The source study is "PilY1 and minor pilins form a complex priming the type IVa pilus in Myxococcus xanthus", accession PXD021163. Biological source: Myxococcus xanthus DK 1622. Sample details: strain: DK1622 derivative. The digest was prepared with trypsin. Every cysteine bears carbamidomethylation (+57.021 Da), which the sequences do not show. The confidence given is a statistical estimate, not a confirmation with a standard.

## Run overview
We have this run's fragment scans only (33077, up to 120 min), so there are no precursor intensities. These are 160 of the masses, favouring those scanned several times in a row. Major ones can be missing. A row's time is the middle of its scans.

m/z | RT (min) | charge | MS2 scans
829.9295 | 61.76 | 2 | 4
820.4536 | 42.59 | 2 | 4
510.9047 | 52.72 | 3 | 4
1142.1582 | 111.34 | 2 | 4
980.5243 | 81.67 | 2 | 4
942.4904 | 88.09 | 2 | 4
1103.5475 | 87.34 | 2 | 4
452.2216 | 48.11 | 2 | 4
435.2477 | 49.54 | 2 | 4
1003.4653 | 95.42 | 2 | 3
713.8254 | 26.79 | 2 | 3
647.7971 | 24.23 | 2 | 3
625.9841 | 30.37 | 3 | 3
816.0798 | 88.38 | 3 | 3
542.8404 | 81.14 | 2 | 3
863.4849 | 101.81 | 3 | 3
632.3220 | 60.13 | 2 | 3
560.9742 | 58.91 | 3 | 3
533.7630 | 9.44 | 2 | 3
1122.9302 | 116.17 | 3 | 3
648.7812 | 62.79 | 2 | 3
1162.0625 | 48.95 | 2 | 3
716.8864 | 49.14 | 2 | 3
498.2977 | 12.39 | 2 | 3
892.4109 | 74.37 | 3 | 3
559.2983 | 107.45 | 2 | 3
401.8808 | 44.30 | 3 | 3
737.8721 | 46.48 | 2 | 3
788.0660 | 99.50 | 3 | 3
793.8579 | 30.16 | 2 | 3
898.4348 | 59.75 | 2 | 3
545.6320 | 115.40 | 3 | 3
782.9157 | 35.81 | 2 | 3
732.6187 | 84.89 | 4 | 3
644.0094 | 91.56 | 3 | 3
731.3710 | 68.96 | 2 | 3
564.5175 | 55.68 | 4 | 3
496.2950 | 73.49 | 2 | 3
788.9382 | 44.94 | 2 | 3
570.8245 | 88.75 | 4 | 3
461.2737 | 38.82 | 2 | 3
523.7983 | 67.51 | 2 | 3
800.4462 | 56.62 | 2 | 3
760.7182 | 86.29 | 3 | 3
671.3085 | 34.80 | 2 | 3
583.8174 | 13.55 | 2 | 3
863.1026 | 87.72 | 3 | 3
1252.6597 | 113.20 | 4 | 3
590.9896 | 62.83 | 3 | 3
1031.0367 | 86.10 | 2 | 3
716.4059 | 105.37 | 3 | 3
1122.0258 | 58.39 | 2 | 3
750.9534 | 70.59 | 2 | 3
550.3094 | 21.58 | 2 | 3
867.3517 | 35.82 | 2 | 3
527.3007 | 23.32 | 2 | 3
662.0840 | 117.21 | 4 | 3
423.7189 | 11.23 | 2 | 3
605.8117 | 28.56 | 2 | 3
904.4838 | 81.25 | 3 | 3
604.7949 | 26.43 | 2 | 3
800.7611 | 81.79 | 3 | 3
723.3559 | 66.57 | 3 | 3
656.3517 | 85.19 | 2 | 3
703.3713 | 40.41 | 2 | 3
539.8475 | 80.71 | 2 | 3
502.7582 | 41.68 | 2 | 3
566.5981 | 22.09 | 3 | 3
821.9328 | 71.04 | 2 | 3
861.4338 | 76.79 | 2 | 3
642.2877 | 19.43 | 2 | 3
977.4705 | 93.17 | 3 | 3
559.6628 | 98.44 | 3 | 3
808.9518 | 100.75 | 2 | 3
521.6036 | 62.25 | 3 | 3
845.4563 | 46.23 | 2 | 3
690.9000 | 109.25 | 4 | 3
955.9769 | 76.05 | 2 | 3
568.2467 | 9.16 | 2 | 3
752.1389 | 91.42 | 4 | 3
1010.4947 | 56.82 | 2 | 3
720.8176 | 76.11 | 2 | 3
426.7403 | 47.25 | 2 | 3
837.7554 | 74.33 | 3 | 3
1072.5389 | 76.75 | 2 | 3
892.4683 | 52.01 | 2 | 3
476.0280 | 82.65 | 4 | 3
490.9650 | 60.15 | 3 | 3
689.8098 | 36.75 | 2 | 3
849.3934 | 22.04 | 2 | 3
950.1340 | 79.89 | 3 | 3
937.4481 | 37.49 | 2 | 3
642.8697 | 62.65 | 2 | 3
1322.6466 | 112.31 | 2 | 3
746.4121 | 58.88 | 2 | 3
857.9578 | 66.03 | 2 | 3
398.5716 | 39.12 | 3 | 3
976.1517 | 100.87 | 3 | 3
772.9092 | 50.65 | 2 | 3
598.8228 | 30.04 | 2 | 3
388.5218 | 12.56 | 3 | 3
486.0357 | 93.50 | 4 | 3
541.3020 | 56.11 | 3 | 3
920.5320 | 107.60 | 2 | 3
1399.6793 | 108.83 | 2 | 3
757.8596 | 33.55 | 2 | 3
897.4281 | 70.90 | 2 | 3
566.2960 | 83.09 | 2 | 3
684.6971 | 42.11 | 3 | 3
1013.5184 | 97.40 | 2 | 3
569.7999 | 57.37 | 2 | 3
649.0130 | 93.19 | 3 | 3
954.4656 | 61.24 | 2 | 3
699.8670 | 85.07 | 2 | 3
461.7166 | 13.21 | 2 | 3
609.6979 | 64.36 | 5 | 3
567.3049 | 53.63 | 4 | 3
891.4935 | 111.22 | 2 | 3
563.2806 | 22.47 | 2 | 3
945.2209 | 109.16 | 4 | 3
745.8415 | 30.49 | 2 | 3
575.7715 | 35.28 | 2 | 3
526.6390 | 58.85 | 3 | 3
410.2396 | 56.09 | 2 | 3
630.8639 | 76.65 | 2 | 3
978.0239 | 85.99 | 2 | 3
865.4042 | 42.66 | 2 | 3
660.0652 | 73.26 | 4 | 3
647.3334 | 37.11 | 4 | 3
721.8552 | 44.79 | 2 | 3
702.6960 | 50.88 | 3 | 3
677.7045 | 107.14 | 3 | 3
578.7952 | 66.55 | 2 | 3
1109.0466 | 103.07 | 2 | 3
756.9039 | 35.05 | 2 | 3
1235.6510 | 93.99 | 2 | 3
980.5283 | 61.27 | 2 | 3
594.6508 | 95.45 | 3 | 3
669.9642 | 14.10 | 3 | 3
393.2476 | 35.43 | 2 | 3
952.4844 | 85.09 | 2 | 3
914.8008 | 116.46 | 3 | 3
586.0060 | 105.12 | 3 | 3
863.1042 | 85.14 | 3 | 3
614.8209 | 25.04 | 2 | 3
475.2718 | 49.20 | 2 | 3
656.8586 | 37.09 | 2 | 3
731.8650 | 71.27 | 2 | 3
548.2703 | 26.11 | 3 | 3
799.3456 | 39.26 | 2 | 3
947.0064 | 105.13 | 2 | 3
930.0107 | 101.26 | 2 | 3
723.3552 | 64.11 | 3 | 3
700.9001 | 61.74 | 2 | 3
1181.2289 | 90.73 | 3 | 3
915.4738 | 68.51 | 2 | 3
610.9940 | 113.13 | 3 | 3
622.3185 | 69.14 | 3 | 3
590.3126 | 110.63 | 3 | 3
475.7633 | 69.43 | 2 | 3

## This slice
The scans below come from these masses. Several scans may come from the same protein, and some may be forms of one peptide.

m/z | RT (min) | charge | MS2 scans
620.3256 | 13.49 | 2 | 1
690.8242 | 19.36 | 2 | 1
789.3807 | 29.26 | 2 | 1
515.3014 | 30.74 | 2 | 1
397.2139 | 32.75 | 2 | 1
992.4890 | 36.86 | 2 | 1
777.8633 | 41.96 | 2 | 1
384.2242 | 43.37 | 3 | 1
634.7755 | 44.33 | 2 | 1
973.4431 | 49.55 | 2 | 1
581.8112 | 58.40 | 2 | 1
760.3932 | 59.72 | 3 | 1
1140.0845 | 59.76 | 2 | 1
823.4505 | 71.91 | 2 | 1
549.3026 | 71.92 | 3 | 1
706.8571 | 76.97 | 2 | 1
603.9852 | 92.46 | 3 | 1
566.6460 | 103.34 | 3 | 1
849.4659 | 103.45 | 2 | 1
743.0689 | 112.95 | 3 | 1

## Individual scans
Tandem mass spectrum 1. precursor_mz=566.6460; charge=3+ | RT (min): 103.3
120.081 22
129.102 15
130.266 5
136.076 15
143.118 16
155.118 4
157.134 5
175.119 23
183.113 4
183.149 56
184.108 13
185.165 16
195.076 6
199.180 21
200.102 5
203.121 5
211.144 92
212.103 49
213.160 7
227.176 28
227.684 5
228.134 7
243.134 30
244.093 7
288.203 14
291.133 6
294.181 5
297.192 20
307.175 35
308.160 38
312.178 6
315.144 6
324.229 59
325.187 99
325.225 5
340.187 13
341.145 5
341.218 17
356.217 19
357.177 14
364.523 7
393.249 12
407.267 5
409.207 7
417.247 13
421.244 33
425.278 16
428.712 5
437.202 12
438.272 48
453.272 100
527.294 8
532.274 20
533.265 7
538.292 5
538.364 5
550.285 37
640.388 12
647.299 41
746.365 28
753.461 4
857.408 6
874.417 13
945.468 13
What each peak is: 175.119 [y1], 288.203 [y2], 417.247 [y3], 532.274 [y4], 647.299 [y5], 746.365 [y6], 874.417 [y7], 945.468 [y8], 213.160 [b2], 341.218 [b3], 527.294 [b4], 640.388 [b5], 753.461 [b6], 315.144 [y5-18^2+], 857.408 [y7-17], 428.712 [y7-18^2+], 185.165 [a2]
Best candidate: IVQWLLAQVDDELR
P(correct): 99%
Source protein: DnaK family protein (MXAN_7025, Q1CWT5)

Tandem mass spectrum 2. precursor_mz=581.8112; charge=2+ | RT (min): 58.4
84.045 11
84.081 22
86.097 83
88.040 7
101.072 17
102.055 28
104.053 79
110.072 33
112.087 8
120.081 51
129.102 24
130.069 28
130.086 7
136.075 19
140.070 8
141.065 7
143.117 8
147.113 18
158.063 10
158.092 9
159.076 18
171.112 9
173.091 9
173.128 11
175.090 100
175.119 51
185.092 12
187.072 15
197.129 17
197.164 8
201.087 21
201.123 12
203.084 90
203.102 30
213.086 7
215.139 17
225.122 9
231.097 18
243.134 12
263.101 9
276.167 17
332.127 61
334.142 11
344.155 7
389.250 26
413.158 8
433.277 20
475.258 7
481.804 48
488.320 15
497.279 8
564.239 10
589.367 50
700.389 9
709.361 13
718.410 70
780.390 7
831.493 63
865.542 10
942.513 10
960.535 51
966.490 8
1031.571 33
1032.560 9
What each peak is: 175.119 [y1], 276.167 [y2], 389.250 [y3], 488.320 [y4], 589.367 [y5], 718.410 [y6], 831.493 [y7], 960.535 [y8], 1031.571 [y9], 203.084 [b2], 332.127 [b3], 158.092 [y1-17], 175.090 [a2], 173.091 [internal-AE-28], 173.128 [internal-TV-28], 197.129 [internal-LT-18], 201.087 [internal-AE], 201.123 [internal-TV], 203.102 [internal-ET-28], 213.086 [internal-ET-18], 215.139 [internal-LT], 225.122 [internal-EL-18], 231.097 [internal-ET], 243.134 [internal-EL], 84.045 [imm(E-18)], 86.097 [imm(L/I)], 102.055 [imm(E)], 104.053 [imm(M)], 112.087 [imm(R-17)]
Best candidate: MAELETVLTR
P(correct): 99%
Source protein: DnaK family protein (MXAN_7025, Q1CWT5)

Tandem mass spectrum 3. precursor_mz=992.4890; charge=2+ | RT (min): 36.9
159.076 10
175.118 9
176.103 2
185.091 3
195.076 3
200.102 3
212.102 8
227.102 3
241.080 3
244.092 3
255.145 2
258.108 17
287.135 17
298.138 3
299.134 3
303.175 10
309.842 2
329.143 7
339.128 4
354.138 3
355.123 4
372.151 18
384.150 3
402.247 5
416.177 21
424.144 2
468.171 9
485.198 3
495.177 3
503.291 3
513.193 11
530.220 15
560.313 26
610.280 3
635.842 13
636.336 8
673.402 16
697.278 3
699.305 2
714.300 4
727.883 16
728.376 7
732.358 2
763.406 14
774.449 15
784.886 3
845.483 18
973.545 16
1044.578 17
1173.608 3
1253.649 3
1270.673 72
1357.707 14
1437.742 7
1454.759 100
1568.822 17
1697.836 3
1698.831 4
What each peak is: 175.118 [y1], 303.175 [y2], 402.247 [y3], 503.291 [y4], 560.313 [y5], 673.402 [y6], 774.449 [y7], 845.483 [y8], 973.545 [y9], 1044.578 [y10], 1173.608 [y11], 1270.673 [y12], 635.842 [y12^2+], 1357.707 [y13], 1454.759 [y14], 727.883 [y14^2+], 1568.822 [y15], 1697.836 [y16], 159.076 [b2], 287.135 [b3], 416.177 [b4], 530.220 [b5], 714.300 [b7], 1253.649 [y12-17], 1437.742 [y14-17], 513.193 [b5-17], 697.278 [b7-17], 185.091 [internal-PS], 200.102 [internal-AQ], 212.102 [internal-NP], 227.102 [internal-PE], 244.092 [internal-EN], 258.108 [internal-QE], 298.138 [internal-PEA], 299.134 [internal-NPS], 329.143 [internal-AQE], 354.138 [internal-QEN-18], 372.151 [internal-QEN], 610.280 [internal-PSPEAQ], 1698.831 [y16 M+1]
Best candidate: SAQENPSPEAQATLGTVQR
P(correct): 99%
Source protein: DnaK family protein (MXAN_7025, Q1CWT5)

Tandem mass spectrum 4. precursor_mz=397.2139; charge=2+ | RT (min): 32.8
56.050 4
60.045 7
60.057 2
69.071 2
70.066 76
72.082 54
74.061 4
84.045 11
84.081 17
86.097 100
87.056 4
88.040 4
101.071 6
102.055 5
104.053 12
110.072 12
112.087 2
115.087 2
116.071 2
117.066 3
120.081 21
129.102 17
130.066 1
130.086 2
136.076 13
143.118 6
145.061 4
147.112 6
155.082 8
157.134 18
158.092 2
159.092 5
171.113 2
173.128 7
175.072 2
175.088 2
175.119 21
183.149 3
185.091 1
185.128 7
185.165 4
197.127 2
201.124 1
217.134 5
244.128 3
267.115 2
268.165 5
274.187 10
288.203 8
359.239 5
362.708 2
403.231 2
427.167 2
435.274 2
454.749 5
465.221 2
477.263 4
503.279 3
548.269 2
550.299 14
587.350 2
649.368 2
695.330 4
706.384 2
What each peak is: 175.119 [y1], 274.187 [y2], 403.231 [y3], 550.299 [y4], 649.368 [y5], 706.384 [y6], 145.061 [b2], 244.128 [b3], 158.092 [y1-17], 60.045 [a1], 117.066 [a2], 72.082 [imm(V)], 84.045 [imm(E-18)], 102.055 [imm(E)], 112.087 [imm(R-17)], 120.081 [imm(F)]
Best candidate: SGVFEVR
P(correct): 99%
Source protein: DnaK family protein (MXAN_7025, Q1CWT5)

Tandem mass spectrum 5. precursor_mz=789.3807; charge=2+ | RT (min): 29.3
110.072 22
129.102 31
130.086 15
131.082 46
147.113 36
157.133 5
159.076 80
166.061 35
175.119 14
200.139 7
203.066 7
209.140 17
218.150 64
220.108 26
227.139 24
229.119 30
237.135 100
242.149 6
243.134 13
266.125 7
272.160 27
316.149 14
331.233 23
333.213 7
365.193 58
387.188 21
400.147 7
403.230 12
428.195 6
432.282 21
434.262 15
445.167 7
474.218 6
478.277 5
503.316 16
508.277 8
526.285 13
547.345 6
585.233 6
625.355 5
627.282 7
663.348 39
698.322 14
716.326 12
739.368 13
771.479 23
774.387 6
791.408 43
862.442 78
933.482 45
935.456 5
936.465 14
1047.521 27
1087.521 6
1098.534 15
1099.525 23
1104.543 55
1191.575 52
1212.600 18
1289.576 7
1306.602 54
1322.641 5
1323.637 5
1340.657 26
What each peak is: 147.113 [y1], 218.150 [y2], 331.233 [y3], 432.282 [y4], 503.316 [y5], 663.348 [y6], 791.408 [y7], 862.442 [y8], 933.482 [y9], 1047.521 [y10], 1104.543 [y11], 1191.575 [y12], 1306.602 [y13], 159.076 [b2], 272.160 [b3], 387.188 [b4], 474.218 [b5], 716.326 [b8], 129.102 [y1-18], 130.086 [y1-17], 200.139 [y2-18], 774.387 [y7-17], 1087.521 [y11-17], 1289.576 [y13-17], 131.082 [a2], 203.066 [internal-DS], 229.119 [internal-LD], 316.149 [internal-LDS]
Best candidate: SALDSGNAAQCATIAK
P(correct): 99%
Source protein: DnaK family protein (MXAN_7025, Q1CWT5)
Likely co-fragmented peptide: VHQIYSSMQVGQAK [z=2] - 237.135 [b2], 365.193 [b3], 403.230 [y4], 478.277 [b4], 935.456 [y9]

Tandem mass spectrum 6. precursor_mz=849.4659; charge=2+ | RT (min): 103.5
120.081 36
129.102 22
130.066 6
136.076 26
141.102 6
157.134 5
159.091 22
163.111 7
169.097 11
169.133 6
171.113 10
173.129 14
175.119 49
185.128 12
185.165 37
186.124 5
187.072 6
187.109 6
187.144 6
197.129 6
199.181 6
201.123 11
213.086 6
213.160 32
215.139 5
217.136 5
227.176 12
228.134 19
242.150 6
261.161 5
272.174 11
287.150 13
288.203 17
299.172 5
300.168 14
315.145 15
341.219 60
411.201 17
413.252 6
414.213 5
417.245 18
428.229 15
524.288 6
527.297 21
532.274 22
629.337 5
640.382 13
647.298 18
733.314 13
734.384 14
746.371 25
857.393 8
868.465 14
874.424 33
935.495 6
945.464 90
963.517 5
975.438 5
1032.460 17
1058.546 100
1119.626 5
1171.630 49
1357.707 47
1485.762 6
Same neutral mass as scan 1, at another charge and at about the same time. The peaks in common include that scan's y1, y2, y3, y4, y5, y6, y7 and y8.
What each peak is: 175.119 [y1], 288.203 [y2], 417.245 [y3], 532.274 [y4], 647.298 [y5], 746.371 [y6], 874.424 [y7], 945.464 [y8], 1058.546 [y9], 1171.630 [y10], 1357.707 [y11], 1485.762 [y12], 213.160 [b2], 341.219 [b3], 527.297 [b4], 640.382 [b5], 857.393 [y7-17], 734.384 [y12-18^2+], 185.165 [a2], 157.134 [internal-LA-28], 185.128 [internal-LA], 199.181 [internal-LL-28], 227.176 [internal-LL], 228.134 [internal-VQ], 272.174 [internal-WL-28], 287.150 [internal-QW-28], 299.172 [internal-AQV], 300.168 [internal-WL], 315.145 [internal-QW], 413.252 [internal-WLL], 414.213 [internal-VQW], 428.229 [internal-QWL], 159.091 [imm(W)]
Best candidate: IVQWLLAQVDDELR
P(correct): 99%
Source protein: DnaK family protein (MXAN_7025, Q1CWT5)

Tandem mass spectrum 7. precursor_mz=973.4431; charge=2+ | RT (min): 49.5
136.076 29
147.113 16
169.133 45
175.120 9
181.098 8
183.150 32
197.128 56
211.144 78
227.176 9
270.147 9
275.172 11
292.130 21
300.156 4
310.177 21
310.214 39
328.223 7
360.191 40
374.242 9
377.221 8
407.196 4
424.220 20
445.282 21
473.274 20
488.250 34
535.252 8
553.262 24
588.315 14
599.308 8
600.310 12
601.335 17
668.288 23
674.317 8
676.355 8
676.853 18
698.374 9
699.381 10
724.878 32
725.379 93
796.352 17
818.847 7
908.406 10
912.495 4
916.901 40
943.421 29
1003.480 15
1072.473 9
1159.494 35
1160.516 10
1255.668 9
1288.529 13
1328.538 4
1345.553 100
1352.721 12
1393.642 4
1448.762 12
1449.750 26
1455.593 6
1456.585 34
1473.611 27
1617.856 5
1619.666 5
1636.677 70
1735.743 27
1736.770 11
What each peak is: 147.113 [y1], 310.177 [y2], 424.220 [y3], 553.262 [y4], 668.288 [y5], 796.352 [y6], 943.421 [y7], 1072.473 [y8], 1159.494 [y9], 1288.529 [y10], 1345.553 [y11], 1473.611 [y12], 1636.677 [y13], 818.847 [y13^2+], 1735.743 [y14], 916.901 [y15^2+], 211.144 [b2], 310.214 [b3], 473.274 [b4], 601.335 [b5], 1003.480 [b9], 1393.642 [b12], 407.196 [y3-17], 535.252 [y4-18], 1328.538 [y11-17], 1455.593 [y12-18], 1456.585 [y12-17], 1619.666 [b14-17], 183.150 [a2], 445.282 [a4], 169.133 [internal-PV-28], 197.128 [internal-PV], 292.130 [internal-YQ], 360.191 [internal-PVY], 488.250 [internal-PVYQ], 674.317 [internal-PVYQGE], 136.076 [imm(Y)]
Best candidate: IPVYQGESEFQDENYK
P(correct): 99%
Source protein: DnaK family protein (MXAN_7025, Q1CWT5)

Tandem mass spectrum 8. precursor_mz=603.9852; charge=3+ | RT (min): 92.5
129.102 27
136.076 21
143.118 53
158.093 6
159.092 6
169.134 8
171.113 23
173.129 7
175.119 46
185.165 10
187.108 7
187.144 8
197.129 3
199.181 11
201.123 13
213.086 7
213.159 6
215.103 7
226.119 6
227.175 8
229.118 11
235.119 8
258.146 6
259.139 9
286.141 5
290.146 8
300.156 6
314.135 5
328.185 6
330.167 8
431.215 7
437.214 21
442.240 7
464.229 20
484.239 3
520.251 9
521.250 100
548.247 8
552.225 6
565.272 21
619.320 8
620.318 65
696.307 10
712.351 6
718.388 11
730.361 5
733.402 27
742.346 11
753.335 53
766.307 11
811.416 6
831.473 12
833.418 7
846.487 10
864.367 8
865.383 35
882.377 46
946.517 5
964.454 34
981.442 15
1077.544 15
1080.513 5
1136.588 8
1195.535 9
What each peak is: 175.119 [y1], 464.229 [y4], 521.250 [y5], 620.318 [y6], 733.402 [y7], 846.487 [y8], 552.225 [b5], 865.383 [b8], 964.454 [b9], 1077.544 [b10], 158.093 [y1-17], 259.139 [y2-17], 286.141 [internal-AVD], 520.251 [internal-PHAVD], 619.320 [internal-PHAVDV]
Best candidate: MDPHAVDVVLLVGGMTR
P(correct): 99%
Source protein: DnaK family protein (MXAN_7025, Q1CWT5)
Likely co-fragmented peptide: GLETTLDVVEGMQFDR [z=3] - 171.113 [b2], 290.146 [y2], 300.156 [b3], 437.214 [y3], 565.272 [y4], 730.361 [b7], 753.335 [y6], 882.377 [y7], 981.442 [y8], 1080.513 [y9], 1195.535 [y10]

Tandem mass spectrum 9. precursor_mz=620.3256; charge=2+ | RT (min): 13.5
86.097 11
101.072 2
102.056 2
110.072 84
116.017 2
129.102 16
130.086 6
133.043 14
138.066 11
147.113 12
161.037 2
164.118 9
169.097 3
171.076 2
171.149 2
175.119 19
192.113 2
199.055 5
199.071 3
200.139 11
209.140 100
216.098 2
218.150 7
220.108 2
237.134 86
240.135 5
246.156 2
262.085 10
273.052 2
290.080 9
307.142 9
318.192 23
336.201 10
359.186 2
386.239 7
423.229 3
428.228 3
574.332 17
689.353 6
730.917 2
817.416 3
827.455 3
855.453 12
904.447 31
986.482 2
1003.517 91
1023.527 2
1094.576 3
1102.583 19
What each peak is: 175.119 [y1], 574.332 [y5], 689.353 [y6], 817.416 [y7], 904.447 [y8], 1003.517 [y9], 1102.583 [y10], 237.134 [b2], 336.201 [b3], 423.229 [b4], 986.482 [y9-17], 318.192 [b3-18], 209.140 [a2], 216.098 [internal-SQ], 86.097 [imm(L/I)], 101.072 [imm(Q)], 110.072 [imm(H)]
Best candidate: HVVSQDAQSLR
P(correct): 99%
Source protein: DnaK family protein (MXAN_7025, Q1CWT5)

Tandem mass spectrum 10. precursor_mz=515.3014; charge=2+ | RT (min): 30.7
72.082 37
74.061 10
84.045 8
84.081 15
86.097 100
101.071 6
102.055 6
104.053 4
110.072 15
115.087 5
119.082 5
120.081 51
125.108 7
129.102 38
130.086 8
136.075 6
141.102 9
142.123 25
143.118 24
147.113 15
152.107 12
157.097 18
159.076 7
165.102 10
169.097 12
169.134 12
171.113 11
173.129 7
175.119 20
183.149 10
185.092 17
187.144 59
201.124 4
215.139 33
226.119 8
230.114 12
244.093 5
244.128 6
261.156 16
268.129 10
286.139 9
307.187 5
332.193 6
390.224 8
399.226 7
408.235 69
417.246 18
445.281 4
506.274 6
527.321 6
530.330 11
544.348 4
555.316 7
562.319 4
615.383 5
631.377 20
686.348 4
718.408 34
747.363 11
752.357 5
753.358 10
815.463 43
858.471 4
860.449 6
What each peak is: 147.113 [y1], 261.156 [y2], 417.246 [y4], 530.330 [y5], 631.377 [y6], 718.408 [y7], 815.463 [y8], 408.235 [y8^2+], 215.139 [b2], 399.226 [b4], 129.102 [y1-18], 130.086 [y1-17], 244.128 [y2-17], 307.187 [y6-18^2+], 187.144 [a2], 143.118 [internal-LG-28], 157.097 [internal-GV], 171.113 [internal-LG], 185.092 [internal-PS], 268.129 [internal-TPS-18], 286.139 [internal-TPS], 555.316 [internal-PSTLGV], 72.082 [imm(V)], 74.061 [imm(T)], 84.081 [imm(K-17)], 86.097 [imm(L/I)]
Best candidate: LTPSTLGVNK
P(correct): 99%
Source protein: DnaK family protein (MXAN_7025, Q1CWT5)

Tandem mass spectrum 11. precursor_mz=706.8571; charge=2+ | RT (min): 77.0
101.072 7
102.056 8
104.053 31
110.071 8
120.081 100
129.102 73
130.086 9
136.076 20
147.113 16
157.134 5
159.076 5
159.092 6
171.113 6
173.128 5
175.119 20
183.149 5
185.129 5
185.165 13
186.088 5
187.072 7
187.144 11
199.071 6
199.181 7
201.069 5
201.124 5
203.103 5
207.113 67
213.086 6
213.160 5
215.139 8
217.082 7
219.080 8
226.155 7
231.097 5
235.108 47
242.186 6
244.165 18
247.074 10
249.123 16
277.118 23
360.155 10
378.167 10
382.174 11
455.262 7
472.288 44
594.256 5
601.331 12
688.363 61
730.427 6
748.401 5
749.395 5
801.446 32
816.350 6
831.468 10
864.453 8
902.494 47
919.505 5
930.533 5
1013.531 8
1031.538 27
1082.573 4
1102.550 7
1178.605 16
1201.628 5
What each peak is: 175.119 [y1], 472.288 [y4], 601.331 [y5], 688.363 [y6], 801.446 [y7], 902.494 [y8], 1031.538 [y9], 1178.605 [y10], 235.108 [b2], 382.174 [b3], 455.262 [y4-17], 1013.531 [y9-18], 594.256 [b5-18], 207.113 [a2], 173.128 [internal-LS-28], 187.144 [internal-TL-28], 199.071 [internal-SE-18], 201.124 [internal-LS], 203.103 [internal-ET-28], 213.086 [internal-ET-18], 215.139 [internal-TL], 217.082 [internal-SE], 231.097 [internal-ET], 249.123 [internal-FE-28], 277.118 [internal-FE], 360.155 [internal-FET-18], 378.167 [internal-FET], 102.056 [imm(E)], 120.081 [imm(F)]
Best candidate: SFFETLSEPLSR
P(correct): 99%
Source protein: DnaK family protein (MXAN_7025, Q1CWT5)

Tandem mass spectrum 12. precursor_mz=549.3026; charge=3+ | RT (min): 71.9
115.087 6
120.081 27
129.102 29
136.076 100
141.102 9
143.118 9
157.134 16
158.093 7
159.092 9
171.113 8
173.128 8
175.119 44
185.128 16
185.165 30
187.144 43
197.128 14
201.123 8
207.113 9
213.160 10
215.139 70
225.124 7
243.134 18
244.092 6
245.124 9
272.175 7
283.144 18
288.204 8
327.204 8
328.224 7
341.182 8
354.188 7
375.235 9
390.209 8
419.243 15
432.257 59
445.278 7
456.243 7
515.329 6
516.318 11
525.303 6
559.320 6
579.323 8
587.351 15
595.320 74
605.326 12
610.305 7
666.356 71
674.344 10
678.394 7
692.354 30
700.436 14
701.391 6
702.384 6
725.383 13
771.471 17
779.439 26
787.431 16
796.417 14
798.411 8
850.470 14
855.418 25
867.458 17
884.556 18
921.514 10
What each peak is: 175.119 [y1], 375.235 [y3], 432.257 [y4], 595.320 [y5], 666.356 [y6], 779.439 [y7], 850.470 [y8], 921.514 [y9], 213.160 [b2], 327.204 [b3], 456.243 [b4], 725.383 [b7], 796.417 [b8], 867.458 [b9], 158.093 [y1-17], 245.124 [y2-17], 185.165 [a2], 143.118 [internal-GL-28], 157.134 [internal-AL-28], 171.113 [internal-GL], 173.128 [internal-LS-28], 185.128 [internal-AL], 201.123 [internal-LS], 244.092 [internal-NE], 341.182 [internal-PTAA], 525.303 [internal-PTAAAL], 136.076 [imm(Y)]
Best candidate: LVNEPTAAALAYGLSR
P(correct): 99%
Source protein: DnaK family protein (MXAN_7025, Q1CWT5)
Likely co-fragmented peptide: TLLAIAAGLQK [z=2] - 215.139 [b2], 328.224 [b3], 445.278 [y4], 516.318 [y5], 587.351 [y6], 700.436 [y7], 771.471 [y8], 884.556 [y9]

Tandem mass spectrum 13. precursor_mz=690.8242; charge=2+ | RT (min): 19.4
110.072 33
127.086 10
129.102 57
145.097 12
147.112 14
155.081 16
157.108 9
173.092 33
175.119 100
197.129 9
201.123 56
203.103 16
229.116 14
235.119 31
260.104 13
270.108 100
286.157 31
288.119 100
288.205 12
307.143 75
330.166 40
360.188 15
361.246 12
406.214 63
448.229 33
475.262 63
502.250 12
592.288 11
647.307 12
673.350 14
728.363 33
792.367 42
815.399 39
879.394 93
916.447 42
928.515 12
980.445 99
What each peak is: 175.119 [y1], 792.367 [y7], 879.394 [y8], 980.445 [y9], 173.092 [b2], 288.119 [b3], 502.250 [b5], 157.108 [y1-18], 728.363 [y7-64], 815.399 [y8-64], 916.447 [y9-64], 155.081 [b2-18], 270.108 [b3-18], 145.097 [a2], 201.123 [internal-DL-28], 229.116 [internal-DL], 330.166 [internal-TDL]
Best candidate: ATDLTSGNM[Oxidation]EAVR
P(correct): 99%
Source protein: DnaK family protein (MXAN_7025, Q1CWT5)

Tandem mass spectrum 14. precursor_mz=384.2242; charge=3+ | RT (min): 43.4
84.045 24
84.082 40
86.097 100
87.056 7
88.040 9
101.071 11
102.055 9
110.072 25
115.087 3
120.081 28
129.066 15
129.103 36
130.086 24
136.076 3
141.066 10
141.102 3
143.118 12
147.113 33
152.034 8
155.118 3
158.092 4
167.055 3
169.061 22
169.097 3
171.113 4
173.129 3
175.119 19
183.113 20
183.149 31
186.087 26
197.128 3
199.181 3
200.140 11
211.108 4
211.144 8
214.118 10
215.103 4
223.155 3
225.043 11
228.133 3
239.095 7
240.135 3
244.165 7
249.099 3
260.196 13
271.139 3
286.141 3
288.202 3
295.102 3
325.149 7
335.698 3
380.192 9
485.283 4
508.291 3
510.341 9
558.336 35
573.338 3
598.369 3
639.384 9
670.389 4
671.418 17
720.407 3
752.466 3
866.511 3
What each peak is: 147.113 [y1], 260.196 [y2], 510.341 [y4], 639.384 [y5], 752.466 [y6], 866.511 [y7], 186.087 [b2], 129.103 [y1-18], 130.086 [y1-17], 169.061 [b2-17], 158.092 [a2], 380.192 [internal-LEH], 84.045 [imm(E-18)], 84.082 [imm(K-17)], 86.097 [imm(L/I)], 87.056 [imm(N)], 101.071 [imm(Q)], 102.055 [imm(E)], 110.072 [imm(H)]
Best candidate: GQVNLEHIIK
P(correct): 99%
Source protein: Type III secretion apparatus protein, YscI/HrpB family (MXAN_2438, Q1D9L5)

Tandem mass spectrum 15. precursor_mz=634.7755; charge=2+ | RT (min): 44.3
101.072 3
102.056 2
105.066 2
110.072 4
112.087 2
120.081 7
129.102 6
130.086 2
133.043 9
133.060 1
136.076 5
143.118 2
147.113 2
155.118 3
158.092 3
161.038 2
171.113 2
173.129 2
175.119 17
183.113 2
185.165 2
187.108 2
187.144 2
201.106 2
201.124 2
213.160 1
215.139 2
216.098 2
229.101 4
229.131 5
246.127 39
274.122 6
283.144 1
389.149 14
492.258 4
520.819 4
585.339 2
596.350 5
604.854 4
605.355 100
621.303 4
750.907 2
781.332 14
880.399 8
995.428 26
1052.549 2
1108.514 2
What each peak is: 175.119 [y1], 492.258 [y4], 621.303 [y5], 781.332 [y6], 880.399 [y7], 995.428 [y8], 1108.514 [y9], 274.122 [b2], 389.149 [b3], 158.092 [y1-17], 133.043 [a1], 246.127 [a2], 187.108 [internal-SV], 102.056 [imm(E)], 112.087 [imm(R-17)]
Best candidate: CLDVCESVMR
P(correct): 99%
Source protein: DnaK family protein (MXAN_7025, Q1CWT5)

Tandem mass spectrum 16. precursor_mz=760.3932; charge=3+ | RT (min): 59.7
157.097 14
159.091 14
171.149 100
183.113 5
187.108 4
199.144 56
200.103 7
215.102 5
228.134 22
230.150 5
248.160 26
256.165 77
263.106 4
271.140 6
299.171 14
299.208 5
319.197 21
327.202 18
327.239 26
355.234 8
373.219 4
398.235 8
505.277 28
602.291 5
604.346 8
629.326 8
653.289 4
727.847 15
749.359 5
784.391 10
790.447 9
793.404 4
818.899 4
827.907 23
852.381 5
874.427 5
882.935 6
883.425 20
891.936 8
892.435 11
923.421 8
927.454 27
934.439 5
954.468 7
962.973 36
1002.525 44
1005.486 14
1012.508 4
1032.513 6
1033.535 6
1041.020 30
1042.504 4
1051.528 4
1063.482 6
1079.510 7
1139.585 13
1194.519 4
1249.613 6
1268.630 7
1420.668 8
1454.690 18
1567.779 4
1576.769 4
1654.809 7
What each peak is: 248.160 [y2], 319.197 [y3], 505.277 [y4], 604.346 [y5], 790.447 [y7], 1002.525 [y9], 1139.585 [y10], 1268.630 [y11], 1454.690 [y13], 727.847 [y13^2+], 1567.779 [y14], 784.391 [y14^2+], 1654.809 [y15], 827.907 [y15^2+], 891.936 [y16^2+], 927.454 [y17^2+], 962.973 [y18^2+], 1012.508 [y19^2+], 1041.020 [y20^2+], 199.144 [b2], 256.165 [b3], 355.234 [b4], 1576.769 [b16], 230.150 [y2-18], 818.899 [y15-18^2+], 882.935 [y16-18^2+], 883.425 [y16-17^2+], 954.468 [y18-17^2+], 1032.513 [y20-17^2+], 171.149 [a2], 327.239 [a4], 157.097 [internal-VG], 187.108 [internal-SV], 200.103 [internal-AQ], 228.134 [internal-GVA], 271.140 [internal-AAQ], 299.171 [internal-GVAA], 327.202 [internal-VGVA], 159.091 [imm(W)], 892.435 [y16^2+ M+1]
Best candidate: VVGVAAQSLGEEHPDSVVWATK
P(correct): 99%
Source protein: DnaK family protein (MXAN_7025, Q1CWT5)

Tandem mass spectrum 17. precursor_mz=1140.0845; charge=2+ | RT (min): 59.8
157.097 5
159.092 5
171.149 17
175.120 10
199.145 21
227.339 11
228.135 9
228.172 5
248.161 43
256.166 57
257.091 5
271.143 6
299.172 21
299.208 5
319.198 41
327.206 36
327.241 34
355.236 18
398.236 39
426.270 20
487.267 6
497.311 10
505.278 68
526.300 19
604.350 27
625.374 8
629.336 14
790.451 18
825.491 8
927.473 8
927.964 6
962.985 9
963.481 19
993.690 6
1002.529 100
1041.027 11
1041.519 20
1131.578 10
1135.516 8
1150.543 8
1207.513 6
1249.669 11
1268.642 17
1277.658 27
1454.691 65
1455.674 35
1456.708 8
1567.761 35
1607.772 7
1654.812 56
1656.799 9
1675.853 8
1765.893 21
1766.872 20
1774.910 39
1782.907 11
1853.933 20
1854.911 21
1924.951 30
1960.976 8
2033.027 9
The same neutral mass as scan 16, in a different charge state and at about the same time. Shared peaks include scan 16's y9, y11, y13, y14, y15, y17^2+, y18^2+ and y20^2+.
What each peak is: 248.161 [y2], 319.198 [y3], 505.278 [y4], 604.350 [y5], 790.451 [y7], 1002.529 [y9], 1268.642 [y11], 1454.691 [y13], 1567.761 [y14], 1654.812 [y15], 1782.907 [y16], 1853.933 [y17], 927.473 [y17^2+], 1924.951 [y18], 962.985 [y18^2+], 1041.027 [y20^2+], 199.145 [b2], 256.166 [b3], 355.236 [b4], 426.270 [b5], 497.311 [b6], 625.374 [b7], 825.491 [b9], 1277.658 [b13], 1675.853 [b17], 1774.910 [b18], 1960.976 [b19], 487.267 [y4-18], 171.149 [a2], 228.172 [a3], 327.241 [a4], 1249.669 [a13], 1131.578 [parent-17^2+], 157.097 [internal-VG], 228.135 [internal-GVA], 271.143 [internal-AAQ], 299.172 [internal-GVAA], 327.206 [internal-VGVA], 159.092 [imm(W)], 963.481 [y18^2+ M+1]
Best candidate: VVGVAAQSLGEEHPDSVVWATK
P(correct): 99%
Source protein: DnaK family protein (MXAN_7025, Q1CWT5)

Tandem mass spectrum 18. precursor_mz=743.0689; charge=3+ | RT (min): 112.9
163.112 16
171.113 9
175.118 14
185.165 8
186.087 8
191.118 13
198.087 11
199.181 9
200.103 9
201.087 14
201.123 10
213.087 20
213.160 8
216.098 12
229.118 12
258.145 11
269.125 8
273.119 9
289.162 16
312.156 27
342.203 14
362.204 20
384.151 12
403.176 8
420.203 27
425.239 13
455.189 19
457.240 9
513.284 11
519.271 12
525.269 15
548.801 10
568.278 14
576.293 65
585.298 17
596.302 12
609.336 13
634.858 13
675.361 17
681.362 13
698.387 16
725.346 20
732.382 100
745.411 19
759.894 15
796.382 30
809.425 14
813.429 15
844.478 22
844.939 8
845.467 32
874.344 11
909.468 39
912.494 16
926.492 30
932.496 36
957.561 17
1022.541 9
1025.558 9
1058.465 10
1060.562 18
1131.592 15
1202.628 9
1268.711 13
What each peak is: 175.118 [y1], 289.162 [y3], 420.203 [y4], 519.271 [y5], 576.293 [y6], 675.361 [y7], 732.382 [y8], 845.467 [y9], 932.496 [y10], 1060.562 [y11], 1131.592 [y12], 1202.628 [y13], 216.098 [b2], 273.119 [b3], 585.298 [b6], 698.387 [b7], 926.492 [b9], 1025.558 [b10], 403.176 [y4-17], 813.429 [y17-17^2+], 198.087 [b2-18], 384.151 [b4-17], 455.189 [b5-17], 568.278 [b6-17], 681.362 [b7-17], 909.468 [b9-17], 171.113 [internal-VA], 186.087 [internal-GQ], 200.103 [internal-QA], 201.123 [internal-SL], 229.118 [internal-LD], 258.145 [internal-SLG], 342.203 [internal-LLD]
Best candidate: QSGQALLLDVAAQSLGVGVMGGR
P(correct): 99%
Source protein: DnaK family protein (MXAN_7025, Q1CWT5)
Likely co-fragmented peptide: EDTQGDVELAFLLAEAYSQK [z=3] - 362.204 [y3], 525.269 [y4], 596.302 [y5], 725.346 [y6], 796.382 [y7], 874.344 [b8], 1058.465 [b10]

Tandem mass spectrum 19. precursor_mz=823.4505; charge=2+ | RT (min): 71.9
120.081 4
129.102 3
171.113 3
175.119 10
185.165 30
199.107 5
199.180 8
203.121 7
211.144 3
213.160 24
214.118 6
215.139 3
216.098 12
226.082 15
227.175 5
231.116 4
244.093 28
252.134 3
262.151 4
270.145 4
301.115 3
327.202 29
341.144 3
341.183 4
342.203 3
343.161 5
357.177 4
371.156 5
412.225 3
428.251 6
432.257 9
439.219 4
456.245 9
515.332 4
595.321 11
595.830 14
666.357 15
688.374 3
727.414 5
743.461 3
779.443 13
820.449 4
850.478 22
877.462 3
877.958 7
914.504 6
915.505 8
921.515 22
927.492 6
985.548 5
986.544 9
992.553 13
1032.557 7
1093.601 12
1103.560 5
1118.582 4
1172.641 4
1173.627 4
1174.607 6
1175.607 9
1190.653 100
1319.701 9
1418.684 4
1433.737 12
Same neutral mass as scan 12, at another charge and at about the same time. Shared peaks include that scan's b4, y1, y4, y5, y6, y7, y8 and y9.
What each peak is: 175.119 [y1], 262.151 [y2], 432.257 [y4], 595.321 [y5], 666.357 [y6], 779.443 [y7], 850.478 [y8], 921.515 [y9], 992.553 [y10], 1093.601 [y11], 1190.653 [y12], 595.830 [y12^2+], 1319.701 [y13], 1433.737 [y14], 213.160 [b2], 327.202 [b3], 456.245 [b4], 1172.641 [y12-18], 1173.627 [y12-17], 439.219 [b4-17], 185.165 [a2], 428.251 [a4], 171.113 [internal-GL], 199.107 [internal-PT], 214.118 [internal-VN], 216.098 [internal-NE-28], 226.082 [internal-NE-18], 244.093 [internal-NE], 252.134 [internal-PTA-18], 270.145 [internal-PTA], 341.144 [internal-NEP], 341.183 [internal-PTAA], 343.161 [internal-VNE]
Best candidate: LVNEPTAAALAYGLSR
P(correct): 99%
Source protein: DnaK family protein (MXAN_7025, Q1CWT5)
Likely co-fragmented peptide: LLDQGMAGDNIGALVR [z=2] - 227.175 [b2], 342.203 [b3], 515.332 [y5], 914.504 [y9], 985.548 [y10]

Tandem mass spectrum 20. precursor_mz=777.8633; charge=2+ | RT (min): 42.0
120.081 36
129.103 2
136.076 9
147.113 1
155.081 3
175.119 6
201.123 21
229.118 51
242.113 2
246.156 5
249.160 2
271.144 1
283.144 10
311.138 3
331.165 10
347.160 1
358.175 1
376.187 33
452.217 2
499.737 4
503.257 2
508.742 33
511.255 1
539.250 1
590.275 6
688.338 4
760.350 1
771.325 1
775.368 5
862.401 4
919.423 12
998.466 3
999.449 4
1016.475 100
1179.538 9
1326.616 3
What each peak is: 175.119 [y1], 246.156 [y2], 503.257 [y4], 688.338 [y6], 775.368 [y7], 862.401 [y8], 919.423 [y9], 1016.475 [y10], 508.742 [y10^2+], 1179.538 [y11], 590.275 [y11^2+], 1326.616 [y12], 229.118 [b2], 376.187 [b3], 539.250 [b4], 998.466 [y10-18], 999.449 [y10-17], 499.737 [y10-18^2+], 358.175 [b3-18], 201.123 [a2], 511.255 [a4], 155.081 [internal-PG], 242.113 [internal-PGS], 283.144 [internal-FY-28], 311.138 [internal-FY], 120.081 [imm(F)], 136.076 [imm(Y)]
Best candidate: DIFYPGSSGQQEAR
P(correct): 99%
Source protein: DnaK family protein (MXAN_7025, Q1CWT5)

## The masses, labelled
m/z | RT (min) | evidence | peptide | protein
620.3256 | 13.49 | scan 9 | HVVSQDAQSLR | DnaK family protein (Q1CWT5)
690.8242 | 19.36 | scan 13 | ATDLTSGNM[Oxidation]EAVR | DnaK family protein (Q1CWT5)
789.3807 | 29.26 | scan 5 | SALDSGNAAQCATIAK | DnaK family protein (Q1CWT5)
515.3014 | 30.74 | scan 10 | LTPSTLGVNK | DnaK family protein (Q1CWT5)
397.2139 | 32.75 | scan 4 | SGVFEVR | DnaK family protein (Q1CWT5)
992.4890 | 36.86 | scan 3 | SAQENPSPEAQATLGTVQR | DnaK family protein (Q1CWT5)
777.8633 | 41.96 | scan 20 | DIFYPGSSGQQEAR | DnaK family protein (Q1CWT5)
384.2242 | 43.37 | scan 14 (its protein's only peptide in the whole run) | GQVNLEHIIK | Type III secretion apparatus protein, YscI/HrpB family (Q1D9L5) (rests on one peptide)
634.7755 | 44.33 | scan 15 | CLDVCESVMR | DnaK family protein (Q1CWT5)
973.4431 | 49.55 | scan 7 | IPVYQGESEFQDENYK | DnaK family protein (Q1CWT5)
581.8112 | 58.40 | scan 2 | MAELETVLTR | DnaK family protein (Q1CWT5)
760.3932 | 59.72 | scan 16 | VVGVAAQSLGEEHPDSVVWATK | DnaK family protein (Q1CWT5)
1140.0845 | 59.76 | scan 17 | VVGVAAQSLGEEHPDSVVWATK | DnaK family protein (Q1CWT5)
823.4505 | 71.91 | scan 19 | LVNEPTAAALAYGLSR | DnaK family protein (Q1CWT5)
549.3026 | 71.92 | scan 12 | LVNEPTAAALAYGLSR | DnaK family protein (Q1CWT5)
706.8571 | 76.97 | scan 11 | SFFETLSEPLSR | DnaK family protein (Q1CWT5)
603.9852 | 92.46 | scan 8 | MDPHAVDVVLLVGGMTR | DnaK family protein (Q1CWT5)
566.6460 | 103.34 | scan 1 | IVQWLLAQVDDELR | DnaK family protein (Q1CWT5)
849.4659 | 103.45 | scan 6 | IVQWLLAQVDDELR | DnaK family protein (Q1CWT5)
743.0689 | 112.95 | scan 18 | QSGQALLLDVAAQSLGVGVMGGR | DnaK family protein (Q1CWT5)

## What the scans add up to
- Scans 1, 2, 3, 4, 5, 6, 7, 8, 9, 10, 11, 12, 13, 15, 16, 17, 18, 19 and 20: 16 peptides of DnaK family protein (MXAN_7025, Q1CWT5). These scans cover residues 36-45, 50-71, 169-184, 209-215, 232-256, 292-313, 315-324, 328-344, 384-406, 423-452, 487-499, 554-572 and 579-594 of its 608 residues.